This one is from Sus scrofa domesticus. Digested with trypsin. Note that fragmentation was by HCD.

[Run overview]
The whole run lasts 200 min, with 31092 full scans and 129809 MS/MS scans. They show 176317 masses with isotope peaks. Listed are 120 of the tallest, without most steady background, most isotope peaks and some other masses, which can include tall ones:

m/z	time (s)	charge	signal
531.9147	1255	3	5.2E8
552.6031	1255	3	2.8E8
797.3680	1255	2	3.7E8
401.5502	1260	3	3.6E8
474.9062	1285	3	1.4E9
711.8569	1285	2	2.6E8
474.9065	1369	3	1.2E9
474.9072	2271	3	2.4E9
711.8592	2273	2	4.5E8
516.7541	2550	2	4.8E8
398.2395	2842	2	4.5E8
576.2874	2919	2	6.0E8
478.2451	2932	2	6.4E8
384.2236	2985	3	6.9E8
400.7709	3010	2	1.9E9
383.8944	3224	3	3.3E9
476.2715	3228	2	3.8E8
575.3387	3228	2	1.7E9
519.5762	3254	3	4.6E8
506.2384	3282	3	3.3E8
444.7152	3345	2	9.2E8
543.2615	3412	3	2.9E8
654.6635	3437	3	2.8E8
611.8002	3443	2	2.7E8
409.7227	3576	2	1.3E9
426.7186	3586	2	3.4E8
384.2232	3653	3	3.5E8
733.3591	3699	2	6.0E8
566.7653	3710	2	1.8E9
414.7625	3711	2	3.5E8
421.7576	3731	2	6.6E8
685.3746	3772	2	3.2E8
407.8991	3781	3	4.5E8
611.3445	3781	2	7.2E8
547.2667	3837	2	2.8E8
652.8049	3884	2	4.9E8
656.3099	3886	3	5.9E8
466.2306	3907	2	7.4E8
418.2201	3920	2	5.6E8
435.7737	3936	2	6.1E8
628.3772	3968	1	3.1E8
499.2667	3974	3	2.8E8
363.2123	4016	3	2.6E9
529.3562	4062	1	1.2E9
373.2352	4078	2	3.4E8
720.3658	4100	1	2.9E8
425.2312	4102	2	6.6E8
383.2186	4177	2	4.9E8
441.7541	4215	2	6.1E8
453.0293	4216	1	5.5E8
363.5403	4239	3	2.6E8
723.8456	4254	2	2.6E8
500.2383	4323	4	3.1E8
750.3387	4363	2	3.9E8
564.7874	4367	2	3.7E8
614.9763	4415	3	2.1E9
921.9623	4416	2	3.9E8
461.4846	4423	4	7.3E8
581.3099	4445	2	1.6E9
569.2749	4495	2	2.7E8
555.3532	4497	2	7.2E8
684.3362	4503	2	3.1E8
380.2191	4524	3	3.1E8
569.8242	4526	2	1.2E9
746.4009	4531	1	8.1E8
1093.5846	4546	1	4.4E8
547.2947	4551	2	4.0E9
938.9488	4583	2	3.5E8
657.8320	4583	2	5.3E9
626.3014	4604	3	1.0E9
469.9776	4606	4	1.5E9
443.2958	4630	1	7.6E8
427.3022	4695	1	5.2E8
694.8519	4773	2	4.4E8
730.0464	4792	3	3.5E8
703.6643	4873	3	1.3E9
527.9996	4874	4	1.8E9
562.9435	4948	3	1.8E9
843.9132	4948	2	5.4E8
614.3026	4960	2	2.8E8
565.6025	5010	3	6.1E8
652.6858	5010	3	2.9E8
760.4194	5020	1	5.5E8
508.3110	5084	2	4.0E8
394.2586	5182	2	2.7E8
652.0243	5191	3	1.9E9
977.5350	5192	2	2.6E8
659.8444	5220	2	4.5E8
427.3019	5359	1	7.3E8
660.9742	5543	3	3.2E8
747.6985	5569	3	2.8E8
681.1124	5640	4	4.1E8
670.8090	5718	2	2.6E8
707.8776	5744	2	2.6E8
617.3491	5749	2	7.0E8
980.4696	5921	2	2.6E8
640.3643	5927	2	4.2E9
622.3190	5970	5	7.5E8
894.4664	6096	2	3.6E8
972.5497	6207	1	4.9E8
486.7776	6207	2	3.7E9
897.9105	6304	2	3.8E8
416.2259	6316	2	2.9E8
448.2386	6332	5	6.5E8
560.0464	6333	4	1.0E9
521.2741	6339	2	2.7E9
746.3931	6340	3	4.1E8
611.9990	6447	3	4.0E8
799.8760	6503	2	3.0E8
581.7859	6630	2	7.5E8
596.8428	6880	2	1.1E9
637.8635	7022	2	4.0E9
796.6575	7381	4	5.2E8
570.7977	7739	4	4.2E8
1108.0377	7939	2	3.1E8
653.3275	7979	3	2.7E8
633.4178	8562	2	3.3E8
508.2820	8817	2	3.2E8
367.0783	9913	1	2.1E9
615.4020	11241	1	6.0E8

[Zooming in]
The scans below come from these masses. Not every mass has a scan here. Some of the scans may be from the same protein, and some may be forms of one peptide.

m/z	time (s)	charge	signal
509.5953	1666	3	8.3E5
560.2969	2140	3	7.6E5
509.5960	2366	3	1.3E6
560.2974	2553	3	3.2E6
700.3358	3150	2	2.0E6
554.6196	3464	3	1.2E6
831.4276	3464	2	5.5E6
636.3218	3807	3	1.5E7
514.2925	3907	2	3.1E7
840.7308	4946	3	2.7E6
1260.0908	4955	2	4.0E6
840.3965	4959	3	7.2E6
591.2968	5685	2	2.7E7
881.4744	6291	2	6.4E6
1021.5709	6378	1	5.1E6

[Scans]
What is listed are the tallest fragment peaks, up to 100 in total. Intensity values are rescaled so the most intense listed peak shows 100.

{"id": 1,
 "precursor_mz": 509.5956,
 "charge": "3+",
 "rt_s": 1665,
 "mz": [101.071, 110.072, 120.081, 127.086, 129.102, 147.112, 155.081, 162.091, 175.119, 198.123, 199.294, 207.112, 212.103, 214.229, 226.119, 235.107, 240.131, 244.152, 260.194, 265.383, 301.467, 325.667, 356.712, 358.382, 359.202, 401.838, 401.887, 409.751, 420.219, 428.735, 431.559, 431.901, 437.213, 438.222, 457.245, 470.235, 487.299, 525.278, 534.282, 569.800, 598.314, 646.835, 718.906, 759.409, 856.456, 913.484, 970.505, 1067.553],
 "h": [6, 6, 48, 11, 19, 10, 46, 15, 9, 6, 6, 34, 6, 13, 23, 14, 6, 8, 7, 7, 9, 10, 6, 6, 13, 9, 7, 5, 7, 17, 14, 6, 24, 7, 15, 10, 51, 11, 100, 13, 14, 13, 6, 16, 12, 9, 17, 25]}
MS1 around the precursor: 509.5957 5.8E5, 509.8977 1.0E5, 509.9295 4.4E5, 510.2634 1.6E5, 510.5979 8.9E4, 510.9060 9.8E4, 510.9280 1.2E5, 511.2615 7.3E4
Candidate sequences:
1. FSPGAPGGPGSQPSRK	0.99
From: Zyxin (A0A4X1V078)
Fragment assignments:
147.11 → y1
487.30 → y4
244.15 → y4^2+
759.41 → y7
856.46 → y8
428.74 → y8^2+
913.48 → y9
457.25 → y9^2+
970.51 → y10
1067.55 → y11
534.28 → y11^2+
569.80 → y12^2+
598.31 → y13^2+
646.84 → y14^2+
431.56 → y14^3+
235.11 → b2
129.10 → y1-H2O
420.22 → y8-NH3^2+
525.28 → y11-H2O^2+
207.11 → a2
127.09 → internal-PG-CO
155.08 → internal-PG
198.12 → internal-QP-CO
212.10 → internal-PGG
226.12 → internal-QP
437.21 → internal-PGAPGG
101.07 → imm Q
120.08 → imm F

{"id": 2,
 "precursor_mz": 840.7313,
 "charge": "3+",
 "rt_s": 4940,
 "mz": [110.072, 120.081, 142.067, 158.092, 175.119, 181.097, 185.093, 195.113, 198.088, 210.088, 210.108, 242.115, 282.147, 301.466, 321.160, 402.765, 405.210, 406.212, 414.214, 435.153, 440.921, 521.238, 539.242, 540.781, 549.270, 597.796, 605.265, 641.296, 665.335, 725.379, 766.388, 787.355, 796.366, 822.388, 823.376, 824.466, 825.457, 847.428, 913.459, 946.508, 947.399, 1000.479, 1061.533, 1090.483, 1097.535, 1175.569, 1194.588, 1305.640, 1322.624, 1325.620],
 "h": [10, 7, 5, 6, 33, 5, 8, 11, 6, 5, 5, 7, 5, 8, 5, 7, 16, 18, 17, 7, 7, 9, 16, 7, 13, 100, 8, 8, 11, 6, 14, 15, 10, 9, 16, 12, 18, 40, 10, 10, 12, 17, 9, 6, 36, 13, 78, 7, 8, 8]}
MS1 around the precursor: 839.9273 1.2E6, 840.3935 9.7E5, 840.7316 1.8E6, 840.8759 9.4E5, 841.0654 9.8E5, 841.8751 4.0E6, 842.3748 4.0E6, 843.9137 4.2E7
Candidate sequences:
1. SGPPEAPSTGTGSAQPPSFTYAQQR as its M+1 isotope	0.90
From: Zyxin (A0A4X1V078)
Fragment assignments:
175.12 → y1
665.34 → y5
766.39 → y6
913.46 → y7
1000.48 → y8
1097.54 → y9
549.27 → y9^2+
1194.59 → y10
597.80 → y10^2+
1322.62 → y11
242.12 → b3
539.24 → b6
158.09 → y1-NH3
414.21 → y3-NH3
1305.64 → y11-NH3
321.16 → b4-H2O
521.24 → b6-H2O
185.09 → internal-PS
195.11 → internal-PP
120.08 → imm F

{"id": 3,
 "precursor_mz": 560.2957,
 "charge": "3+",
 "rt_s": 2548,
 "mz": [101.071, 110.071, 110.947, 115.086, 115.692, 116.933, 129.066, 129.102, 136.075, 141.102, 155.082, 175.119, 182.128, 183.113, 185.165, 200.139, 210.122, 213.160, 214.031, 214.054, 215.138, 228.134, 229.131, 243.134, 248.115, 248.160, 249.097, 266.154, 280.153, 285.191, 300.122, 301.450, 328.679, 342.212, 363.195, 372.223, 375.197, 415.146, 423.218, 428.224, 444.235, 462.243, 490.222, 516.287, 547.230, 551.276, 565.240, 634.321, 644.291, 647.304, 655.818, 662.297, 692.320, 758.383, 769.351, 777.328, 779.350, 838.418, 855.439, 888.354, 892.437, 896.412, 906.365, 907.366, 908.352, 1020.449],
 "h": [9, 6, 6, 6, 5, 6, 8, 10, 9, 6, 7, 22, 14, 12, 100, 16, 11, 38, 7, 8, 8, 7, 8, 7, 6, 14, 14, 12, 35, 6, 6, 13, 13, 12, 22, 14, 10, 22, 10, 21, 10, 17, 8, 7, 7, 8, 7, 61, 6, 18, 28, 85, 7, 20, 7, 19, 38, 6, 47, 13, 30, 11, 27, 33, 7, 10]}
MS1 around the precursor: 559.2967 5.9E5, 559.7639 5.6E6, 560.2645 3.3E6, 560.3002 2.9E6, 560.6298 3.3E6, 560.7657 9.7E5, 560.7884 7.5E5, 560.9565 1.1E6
Candidate sequences:
1. QHPVPPPAPNQNQVR	0.99
From: Zyxin (A0A4X1V078)
Fragment assignments:
175.12 → y1
516.29 → y4
758.38 → y6
855.44 → y7
428.22 → y7^2+
462.24 → b4
280.15 → b5^2+
328.68 → b6^2+
838.42 → y7-NH3
248.12 → b2-H2O
249.10 → b2-NH3
444.24 → b4-H2O
101.07 → a1
110.07 → imm H

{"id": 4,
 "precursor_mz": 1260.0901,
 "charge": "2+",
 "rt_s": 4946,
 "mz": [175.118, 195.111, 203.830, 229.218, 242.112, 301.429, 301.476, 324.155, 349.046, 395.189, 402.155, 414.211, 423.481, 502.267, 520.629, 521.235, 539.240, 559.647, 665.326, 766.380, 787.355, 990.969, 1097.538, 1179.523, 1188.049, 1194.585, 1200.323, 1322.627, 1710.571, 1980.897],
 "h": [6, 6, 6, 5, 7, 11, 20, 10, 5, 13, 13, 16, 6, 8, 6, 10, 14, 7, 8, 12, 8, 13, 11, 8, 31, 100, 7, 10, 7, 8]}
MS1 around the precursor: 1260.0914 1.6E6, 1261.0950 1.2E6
Candidate sequences:
1. SGPPEAPSTGTGSAQPPSFTYAQQR	0.90
From: Zyxin (A0A4X1V078)
Fragment assignments:
175.12 → y1
502.27 → y4
665.33 → y5
766.38 → y6
1097.54 → y9
1194.59 → y10
1322.63 → y11
1980.90 → y19
990.97 → y19^2+
1188.05 → y23^2+
242.11 → b3
539.24 → b6
414.21 → y3-NH3
521.24 → b6-H2O
1179.52 → b14-H2O
195.11 → internal-PP
324.16 → internal-PPE
395.19 → internal-PPEA

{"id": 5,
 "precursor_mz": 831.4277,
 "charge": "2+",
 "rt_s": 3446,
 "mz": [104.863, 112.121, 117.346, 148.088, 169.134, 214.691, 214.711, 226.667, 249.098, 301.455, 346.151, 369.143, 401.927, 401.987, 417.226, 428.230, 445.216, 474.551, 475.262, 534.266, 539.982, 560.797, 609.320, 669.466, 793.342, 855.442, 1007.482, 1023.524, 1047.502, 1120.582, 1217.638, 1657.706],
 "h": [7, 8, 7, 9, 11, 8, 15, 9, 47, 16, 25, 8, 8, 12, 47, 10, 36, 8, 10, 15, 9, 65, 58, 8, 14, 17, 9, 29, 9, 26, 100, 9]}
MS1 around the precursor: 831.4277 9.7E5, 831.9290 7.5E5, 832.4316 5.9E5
Compared with scan 3, the neutral mass is about 17.02 Da lighter. Recurring here: scan 3's y7 and y7^2+. Shifted by that mass: scan 3's b4 to 445.22.
Candidate sequences:
1. (pyro)-QHPVPPPAPNQNQVR	0.90
From: Zyxin (A0A4X1V078)
Fragment assignments:
855.44 → y7
428.23 → y7^2+
1023.52 → y9
1120.58 → y10
560.80 → y10^2+
1217.64 → y11
609.32 → y11^2+
249.10 → b2
346.15 → b3
445.22 → b4
417.23 → a4

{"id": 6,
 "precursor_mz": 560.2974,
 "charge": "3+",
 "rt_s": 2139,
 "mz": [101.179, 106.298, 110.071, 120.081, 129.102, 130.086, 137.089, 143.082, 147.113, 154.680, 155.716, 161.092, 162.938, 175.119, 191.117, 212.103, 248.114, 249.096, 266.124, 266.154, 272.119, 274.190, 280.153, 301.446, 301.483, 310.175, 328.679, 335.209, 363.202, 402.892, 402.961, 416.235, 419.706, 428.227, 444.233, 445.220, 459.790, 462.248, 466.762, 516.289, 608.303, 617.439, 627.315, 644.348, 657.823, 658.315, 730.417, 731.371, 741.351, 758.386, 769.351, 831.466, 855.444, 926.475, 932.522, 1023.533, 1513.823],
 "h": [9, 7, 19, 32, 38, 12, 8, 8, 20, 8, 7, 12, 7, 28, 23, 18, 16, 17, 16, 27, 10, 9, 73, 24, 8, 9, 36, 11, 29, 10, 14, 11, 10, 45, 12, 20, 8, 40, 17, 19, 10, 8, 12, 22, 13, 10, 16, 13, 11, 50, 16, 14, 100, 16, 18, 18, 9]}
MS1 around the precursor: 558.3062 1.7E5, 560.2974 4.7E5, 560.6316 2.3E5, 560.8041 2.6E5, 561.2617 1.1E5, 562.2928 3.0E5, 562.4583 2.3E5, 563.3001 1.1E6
Same precursor as scan 3, but 7 min earlier. Recurring here: scan 3's b4, b5^2+, b6^2+, y1, y4, y6, y7 and y7^2+.
Candidate sequences:
1. QHPVPPPAPNQNQVR	0.99
From: Zyxin (A0A4X1V078)
Fragment assignments:
175.12 → y1
274.19 → y2
516.29 → y4
644.35 → y5
758.39 → y6
855.44 → y7
428.23 → y7^2+
926.48 → y8
1023.53 → y9
266.12 → b2
462.25 → b4
280.15 → b5^2+
328.68 → b6^2+
627.32 → y5-NH3
248.11 → b2-H2O
249.10 → b2-NH3
444.23 → b4-H2O
445.22 → b4-NH3
212.10 → internal-PN
363.20 → internal-PPPA
110.07 → imm H

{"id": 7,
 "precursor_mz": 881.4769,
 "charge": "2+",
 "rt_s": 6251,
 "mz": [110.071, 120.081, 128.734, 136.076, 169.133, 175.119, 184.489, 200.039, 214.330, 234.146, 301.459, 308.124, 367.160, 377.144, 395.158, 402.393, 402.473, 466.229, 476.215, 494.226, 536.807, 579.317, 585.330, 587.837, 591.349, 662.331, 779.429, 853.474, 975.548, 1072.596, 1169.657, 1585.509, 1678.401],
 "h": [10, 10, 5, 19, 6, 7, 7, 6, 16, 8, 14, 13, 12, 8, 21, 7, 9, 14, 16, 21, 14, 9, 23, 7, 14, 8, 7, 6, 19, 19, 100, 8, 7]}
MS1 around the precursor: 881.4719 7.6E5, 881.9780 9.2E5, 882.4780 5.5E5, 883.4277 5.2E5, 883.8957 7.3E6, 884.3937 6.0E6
Candidate sequences:
1. VSSGYVPPPVSTPFISK	0.90
From: Zyxin (A0A4X1V078)
Fragment assignments:
234.15 → y2
591.35 → y5
779.43 → y7
975.55 → y9
1072.60 → y10
536.81 → y10^2+
1169.66 → y11
585.33 → y11^2+
494.23 → b5
476.22 → b5-H2O
466.23 → a5
308.12 → internal-SGY
395.16 → internal-SSGY
579.32 → internal-PPPVST
120.08 → imm F
136.08 → imm Y

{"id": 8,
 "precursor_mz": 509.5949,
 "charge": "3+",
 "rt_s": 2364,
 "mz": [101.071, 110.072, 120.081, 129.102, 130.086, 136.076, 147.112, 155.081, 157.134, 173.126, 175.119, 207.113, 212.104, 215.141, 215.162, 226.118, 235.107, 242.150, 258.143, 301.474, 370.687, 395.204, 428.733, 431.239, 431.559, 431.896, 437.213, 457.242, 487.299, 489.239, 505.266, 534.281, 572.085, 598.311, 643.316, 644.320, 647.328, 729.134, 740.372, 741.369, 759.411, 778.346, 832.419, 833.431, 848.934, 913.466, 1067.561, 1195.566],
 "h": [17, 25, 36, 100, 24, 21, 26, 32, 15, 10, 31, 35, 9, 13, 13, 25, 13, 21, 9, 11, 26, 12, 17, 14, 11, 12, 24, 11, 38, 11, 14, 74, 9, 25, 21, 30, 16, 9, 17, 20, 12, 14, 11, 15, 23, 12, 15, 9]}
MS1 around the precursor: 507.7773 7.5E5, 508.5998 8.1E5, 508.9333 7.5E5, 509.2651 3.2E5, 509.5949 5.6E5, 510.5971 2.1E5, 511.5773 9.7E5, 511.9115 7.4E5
The same precursor as scan 1, but 12 min later. Shared peaks include that scan's y4, y7, y8^2+, y9^2+, y11, y11^2+, y13^2+ and y14^3+.
Candidate sequences:
1. FSPGAPGGPGSQPSRK	0.99
From: Zyxin (A0A4X1V078)
Fragment assignments:
147.11 → y1
487.30 → y4
759.41 → y7
428.73 → y8^2+
457.24 → y9^2+
1067.56 → y11
534.28 → y11^2+
598.31 → y13^2+
431.56 → y14^3+
235.11 → b2
129.10 → y1-H2O
130.09 → y1-NH3
207.11 → a2
212.10 → internal-PGG
226.12 → internal-PGA
437.21 → internal-PGAPGG
101.07 → imm Q
120.08 → imm F
431.90 → y14^3+ M+1

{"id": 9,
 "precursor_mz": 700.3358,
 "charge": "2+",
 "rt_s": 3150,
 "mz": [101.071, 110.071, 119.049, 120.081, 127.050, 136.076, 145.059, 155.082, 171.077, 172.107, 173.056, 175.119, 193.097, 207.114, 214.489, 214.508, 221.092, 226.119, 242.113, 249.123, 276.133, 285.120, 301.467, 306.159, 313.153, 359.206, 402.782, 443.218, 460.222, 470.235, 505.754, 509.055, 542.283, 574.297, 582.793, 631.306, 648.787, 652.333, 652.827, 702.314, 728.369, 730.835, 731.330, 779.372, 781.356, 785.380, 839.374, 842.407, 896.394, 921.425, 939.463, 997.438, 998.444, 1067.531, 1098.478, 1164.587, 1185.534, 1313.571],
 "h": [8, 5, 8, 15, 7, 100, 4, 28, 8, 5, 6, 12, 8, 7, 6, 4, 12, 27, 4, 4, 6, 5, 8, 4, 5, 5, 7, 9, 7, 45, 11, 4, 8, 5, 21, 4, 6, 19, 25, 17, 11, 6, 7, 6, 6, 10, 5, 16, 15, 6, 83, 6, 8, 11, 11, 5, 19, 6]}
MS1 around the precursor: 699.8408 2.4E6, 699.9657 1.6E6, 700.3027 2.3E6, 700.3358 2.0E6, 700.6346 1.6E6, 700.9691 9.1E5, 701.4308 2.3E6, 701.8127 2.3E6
Candidate sequences:
1. FSPGAPGGPGSQPSR as its M+1 isotope	0.90
From: Zyxin (A0A4X1V078)
Fragment assignments:
175.12 → y1
359.21 → y3
574.30 → y5
631.31 → y6
728.37 → y7
785.38 → y8
842.41 → y9
939.46 → y10
470.24 → y10^2+
505.75 → y11^2+
1067.53 → y12
1164.59 → y13
582.79 → y13^2+
460.22 → b5
207.11 → a2
226.12 → internal-PGA
242.11 → internal-SPG
313.15 → internal-SQP
101.07 → imm Q
120.08 → imm F

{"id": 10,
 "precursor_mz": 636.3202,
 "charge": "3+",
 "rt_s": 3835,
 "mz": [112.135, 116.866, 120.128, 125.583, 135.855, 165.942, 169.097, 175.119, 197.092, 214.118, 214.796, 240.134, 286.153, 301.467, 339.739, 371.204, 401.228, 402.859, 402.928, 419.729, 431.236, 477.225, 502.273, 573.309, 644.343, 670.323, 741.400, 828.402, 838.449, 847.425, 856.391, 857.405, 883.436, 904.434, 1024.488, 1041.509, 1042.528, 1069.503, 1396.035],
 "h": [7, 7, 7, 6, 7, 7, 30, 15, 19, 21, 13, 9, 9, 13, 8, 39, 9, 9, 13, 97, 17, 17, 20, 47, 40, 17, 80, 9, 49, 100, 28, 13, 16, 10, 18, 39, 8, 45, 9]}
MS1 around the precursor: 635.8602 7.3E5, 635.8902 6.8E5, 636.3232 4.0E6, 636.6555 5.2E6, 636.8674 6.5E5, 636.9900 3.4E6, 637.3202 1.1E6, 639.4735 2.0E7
Candidate sequences:
1. VNPFRPGDGEPPAAAGAQR	0.99
From: Zyxin (A0A4X1V078)
Fragment assignments:
175.12 → y1
431.24 → y4
502.27 → y5
573.31 → y6
644.34 → y7
741.40 → y8
371.20 → y8^2+
838.45 → y9
419.73 → y9^2+
847.43 → y17^2+
904.43 → y18^2+
214.12 → b2
883.44 → b8
1069.50 → b10
286.15 → y2-NH3
197.09 → b2-NH3
1041.51 → a10
169.10 → internal-PA
240.13 → internal-PAA
401.23 → internal-PFR

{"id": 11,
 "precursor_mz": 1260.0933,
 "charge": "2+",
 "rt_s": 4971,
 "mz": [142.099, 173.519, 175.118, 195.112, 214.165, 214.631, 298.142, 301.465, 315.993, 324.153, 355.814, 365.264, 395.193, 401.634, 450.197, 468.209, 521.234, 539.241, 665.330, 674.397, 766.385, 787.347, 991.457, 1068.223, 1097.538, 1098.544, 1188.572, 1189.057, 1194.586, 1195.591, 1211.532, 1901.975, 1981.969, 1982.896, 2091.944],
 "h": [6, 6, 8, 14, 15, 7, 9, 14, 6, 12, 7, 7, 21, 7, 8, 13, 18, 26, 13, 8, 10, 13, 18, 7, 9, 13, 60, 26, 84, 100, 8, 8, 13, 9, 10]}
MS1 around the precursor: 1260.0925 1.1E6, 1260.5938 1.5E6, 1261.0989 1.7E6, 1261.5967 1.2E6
The same precursor as scan 4 and at about the same time. Recurring here: that scan's b6, y1, y5, y6, y9 and y10.
Candidate sequences:
1. SGPPEAPSTGTGSAQPPSFTYAQQR	0.90
From: Zyxin (A0A4X1V078)
Fragment assignments:
175.12 → y1
665.33 → y5
766.39 → y6
1097.54 → y9
1194.59 → y10
468.21 → b5
539.24 → b6
450.20 → b5-H2O
521.23 → b6-H2O
324.15 → internal-PPE
395.19 → internal-PPEA
1195.59 → y10 M+1

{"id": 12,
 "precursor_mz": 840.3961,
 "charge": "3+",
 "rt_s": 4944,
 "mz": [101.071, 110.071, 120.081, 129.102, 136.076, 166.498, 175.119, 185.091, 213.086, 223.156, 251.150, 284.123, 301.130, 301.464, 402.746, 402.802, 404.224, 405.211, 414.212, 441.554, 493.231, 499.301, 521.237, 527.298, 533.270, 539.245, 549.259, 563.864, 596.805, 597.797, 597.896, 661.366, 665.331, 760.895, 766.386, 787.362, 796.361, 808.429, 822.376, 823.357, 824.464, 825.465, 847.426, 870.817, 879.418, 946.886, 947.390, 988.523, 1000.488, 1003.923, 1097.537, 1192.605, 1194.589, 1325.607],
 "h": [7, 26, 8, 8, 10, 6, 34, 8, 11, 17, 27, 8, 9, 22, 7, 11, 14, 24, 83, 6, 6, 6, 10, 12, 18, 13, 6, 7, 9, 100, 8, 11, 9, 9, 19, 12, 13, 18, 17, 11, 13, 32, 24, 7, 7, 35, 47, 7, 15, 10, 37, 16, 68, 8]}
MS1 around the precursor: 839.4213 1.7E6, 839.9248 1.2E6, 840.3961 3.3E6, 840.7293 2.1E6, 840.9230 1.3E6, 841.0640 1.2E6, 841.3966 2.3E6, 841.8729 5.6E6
Same neutral mass as scan 4, at another charge and at about the same time. Recurring here: that scan's b6, y1, y5, y6, y9 and y10.
Candidate sequences:
1. SGPPEAPSTGTGSAQPPSFTYAQQR	0.90
From: Zyxin (A0A4X1V078)
Fragment assignments:
175.12 → y1
665.33 → y5
766.39 → y6
1000.49 → y8
1097.54 → y9
1194.59 → y10
597.80 → y10^2+
539.25 → b6
1325.61 → b15
414.21 → y3-NH3
521.24 → b6-H2O
185.09 → internal-PS
101.07 → imm Q
120.08 → imm F
136.08 → imm Y

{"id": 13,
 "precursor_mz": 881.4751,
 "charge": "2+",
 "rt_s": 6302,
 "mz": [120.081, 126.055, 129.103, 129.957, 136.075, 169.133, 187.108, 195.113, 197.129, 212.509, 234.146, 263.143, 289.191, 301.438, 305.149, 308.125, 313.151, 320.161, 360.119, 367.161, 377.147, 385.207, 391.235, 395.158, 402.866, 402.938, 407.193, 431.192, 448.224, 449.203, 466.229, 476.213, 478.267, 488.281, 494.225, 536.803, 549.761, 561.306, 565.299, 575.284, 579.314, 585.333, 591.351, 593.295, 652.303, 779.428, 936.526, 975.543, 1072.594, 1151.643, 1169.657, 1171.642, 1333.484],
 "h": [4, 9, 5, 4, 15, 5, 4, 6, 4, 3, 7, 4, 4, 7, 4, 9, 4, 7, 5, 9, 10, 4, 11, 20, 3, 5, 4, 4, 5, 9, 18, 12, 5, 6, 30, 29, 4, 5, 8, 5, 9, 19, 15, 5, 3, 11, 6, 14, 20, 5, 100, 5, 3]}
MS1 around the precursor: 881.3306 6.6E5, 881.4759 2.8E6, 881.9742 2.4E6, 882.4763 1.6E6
The same precursor as scan 7. The peaks in common include that scan's y2, y5, y7, y9, y10, y10^2+, y11 and y11^2+.
Candidate sequences:
1. VSSGYVPPPVSTPFISK	0.99
From: Zyxin (A0A4X1V078)
Fragment assignments:
234.15 → y2
591.35 → y5
779.43 → y7
975.54 → y9
488.28 → y9^2+
1072.59 → y10
536.80 → y10^2+
1169.66 → y11
585.33 → y11^2+
187.11 → b2
494.23 → b5
593.30 → b6
129.10 → y1-H2O
1151.64 → y11-H2O
313.15 → b4-H2O
476.21 → b5-H2O
575.28 → b6-H2O
466.23 → a5
565.30 → a6
169.13 → internal-VP-CO
195.11 → internal-PP
197.13 → internal-VP
308.13 → internal-SGY
320.16 → internal-GYV
385.21 → internal-PVST
391.24 → internal-VPPP
395.16 → internal-SSGY
407.19 → internal-SGYV
478.27 → internal-PPPVS
579.31 → internal-PPPVST
120.08 → imm F
136.08 → imm Y

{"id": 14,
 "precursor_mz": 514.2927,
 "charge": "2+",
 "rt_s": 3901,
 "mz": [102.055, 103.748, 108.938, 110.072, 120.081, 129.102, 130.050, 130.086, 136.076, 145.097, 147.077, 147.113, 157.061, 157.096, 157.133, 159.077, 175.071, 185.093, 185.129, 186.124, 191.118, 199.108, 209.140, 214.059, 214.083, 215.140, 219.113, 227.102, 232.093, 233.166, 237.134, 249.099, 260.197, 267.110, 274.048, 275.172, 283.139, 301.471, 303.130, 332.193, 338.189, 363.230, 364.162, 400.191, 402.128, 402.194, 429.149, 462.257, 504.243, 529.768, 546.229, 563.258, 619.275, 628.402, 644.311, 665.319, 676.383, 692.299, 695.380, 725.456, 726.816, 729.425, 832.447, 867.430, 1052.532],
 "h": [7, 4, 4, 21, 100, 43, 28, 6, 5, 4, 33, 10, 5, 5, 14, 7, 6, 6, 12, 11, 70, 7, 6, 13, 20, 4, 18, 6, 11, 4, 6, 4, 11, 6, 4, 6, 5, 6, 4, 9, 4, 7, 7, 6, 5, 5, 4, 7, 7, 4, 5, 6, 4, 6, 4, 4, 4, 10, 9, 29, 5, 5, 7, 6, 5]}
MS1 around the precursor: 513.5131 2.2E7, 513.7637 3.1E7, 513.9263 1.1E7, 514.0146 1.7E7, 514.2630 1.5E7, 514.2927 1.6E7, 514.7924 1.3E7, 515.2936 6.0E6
Candidate sequences:
1. SSGAPGPLTLK	0.99
From: Zyxin (A0A4X1V078)
Fragment assignments:
147.11 → y1
260.20 → y2
628.40 → y6
725.46 → y7
363.23 → y7^2+
175.07 → b2
232.09 → b3
303.13 → b4
129.10 → y1-H2O
130.09 → y1-NH3
157.06 → b2-H2O
214.08 → b3-H2O
147.08 → a2
283.14 → internal-GAPG

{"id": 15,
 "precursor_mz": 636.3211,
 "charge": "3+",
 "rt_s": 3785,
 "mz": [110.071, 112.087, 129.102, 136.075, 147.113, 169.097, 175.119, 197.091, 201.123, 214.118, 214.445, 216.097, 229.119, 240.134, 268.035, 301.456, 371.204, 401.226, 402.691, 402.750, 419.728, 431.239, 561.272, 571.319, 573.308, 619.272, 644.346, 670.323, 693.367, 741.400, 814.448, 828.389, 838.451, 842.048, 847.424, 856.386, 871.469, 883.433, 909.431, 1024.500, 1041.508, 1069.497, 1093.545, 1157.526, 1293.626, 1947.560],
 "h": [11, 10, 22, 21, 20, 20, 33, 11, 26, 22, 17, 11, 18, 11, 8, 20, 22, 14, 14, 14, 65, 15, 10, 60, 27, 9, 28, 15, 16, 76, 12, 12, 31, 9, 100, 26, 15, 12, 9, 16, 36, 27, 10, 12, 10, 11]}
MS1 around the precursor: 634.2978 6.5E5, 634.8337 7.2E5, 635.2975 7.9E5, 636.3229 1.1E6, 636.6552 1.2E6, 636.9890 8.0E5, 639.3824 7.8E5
Same precursor as scan 10. Recurring here: that scan's y4, y6, y7, y8, y8^2+, y9, y9^2+ and y17^2+.
Candidate sequences:
1. VNPFRPGDGEPPAAAGAQR	0.99
From: Zyxin (A0A4X1V078)
Fragment assignments:
175.12 → y1
431.24 → y4
573.31 → y6
644.35 → y7
741.40 → y8
371.20 → y8^2+
838.45 → y9
419.73 → y9^2+
1024.50 → y11
1293.63 → y14
847.42 → y17^2+
214.12 → b2
883.43 → b8
1069.50 → b10
561.27 → y12-H2O^2+
197.09 → b2-NH3
1041.51 → a10
169.10 → internal-PA
240.13 → internal-PAA
401.23 → internal-PFR
112.09 → imm R-NH3

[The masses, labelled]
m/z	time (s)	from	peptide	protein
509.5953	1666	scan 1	FSPGAPGGPGSQPSRK	Zyxin (A0A4X1V078)
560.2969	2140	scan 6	QHPVPPPAPNQNQVR	Zyxin (A0A4X1V078)
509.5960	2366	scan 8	FSPGAPGGPGSQPSRK	Zyxin (A0A4X1V078)
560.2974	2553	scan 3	QHPVPPPAPNQNQVR	Zyxin (A0A4X1V078)
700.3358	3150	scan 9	FSPGAPGGPGSQPSR as its M+1 isotope	Zyxin (A0A4X1V078)
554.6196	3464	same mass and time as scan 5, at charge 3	(pyro)-QHPVPPPAPNQNQVR	Zyxin (A0A4X1V078)
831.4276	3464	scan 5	(pyro)-QHPVPPPAPNQNQVR	Zyxin (A0A4X1V078)
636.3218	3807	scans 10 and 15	VNPFRPGDGEPPAAAGAQR	Zyxin (A0A4X1V078)
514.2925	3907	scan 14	SSGAPGPLTLK	Zyxin (A0A4X1V078)
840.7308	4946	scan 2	SGPPEAPSTGTGSAQPPSFTYAQQR as its M+1 isotope	Zyxin (A0A4X1V078)
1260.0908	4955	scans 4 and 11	SGPPEAPSTGTGSAQPPSFTYAQQR	Zyxin (A0A4X1V078)
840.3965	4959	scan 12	SGPPEAPSTGTGSAQPPSFTYAQQR	Zyxin (A0A4X1V078)
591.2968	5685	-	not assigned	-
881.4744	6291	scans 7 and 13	VSSGYVPPPVSTPFISK	Zyxin (A0A4X1V078)
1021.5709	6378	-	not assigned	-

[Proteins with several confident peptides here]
- Scans 1, 2, 3, 4, 5, 6, 7, 8, 9, 10, 11, 12, 13, 14 and 15: 7 peptides of Zyxin (A0A4X1V078). These scans cover residues 127-145, 259-275, 369-409 and 418-443 of its 661 residues.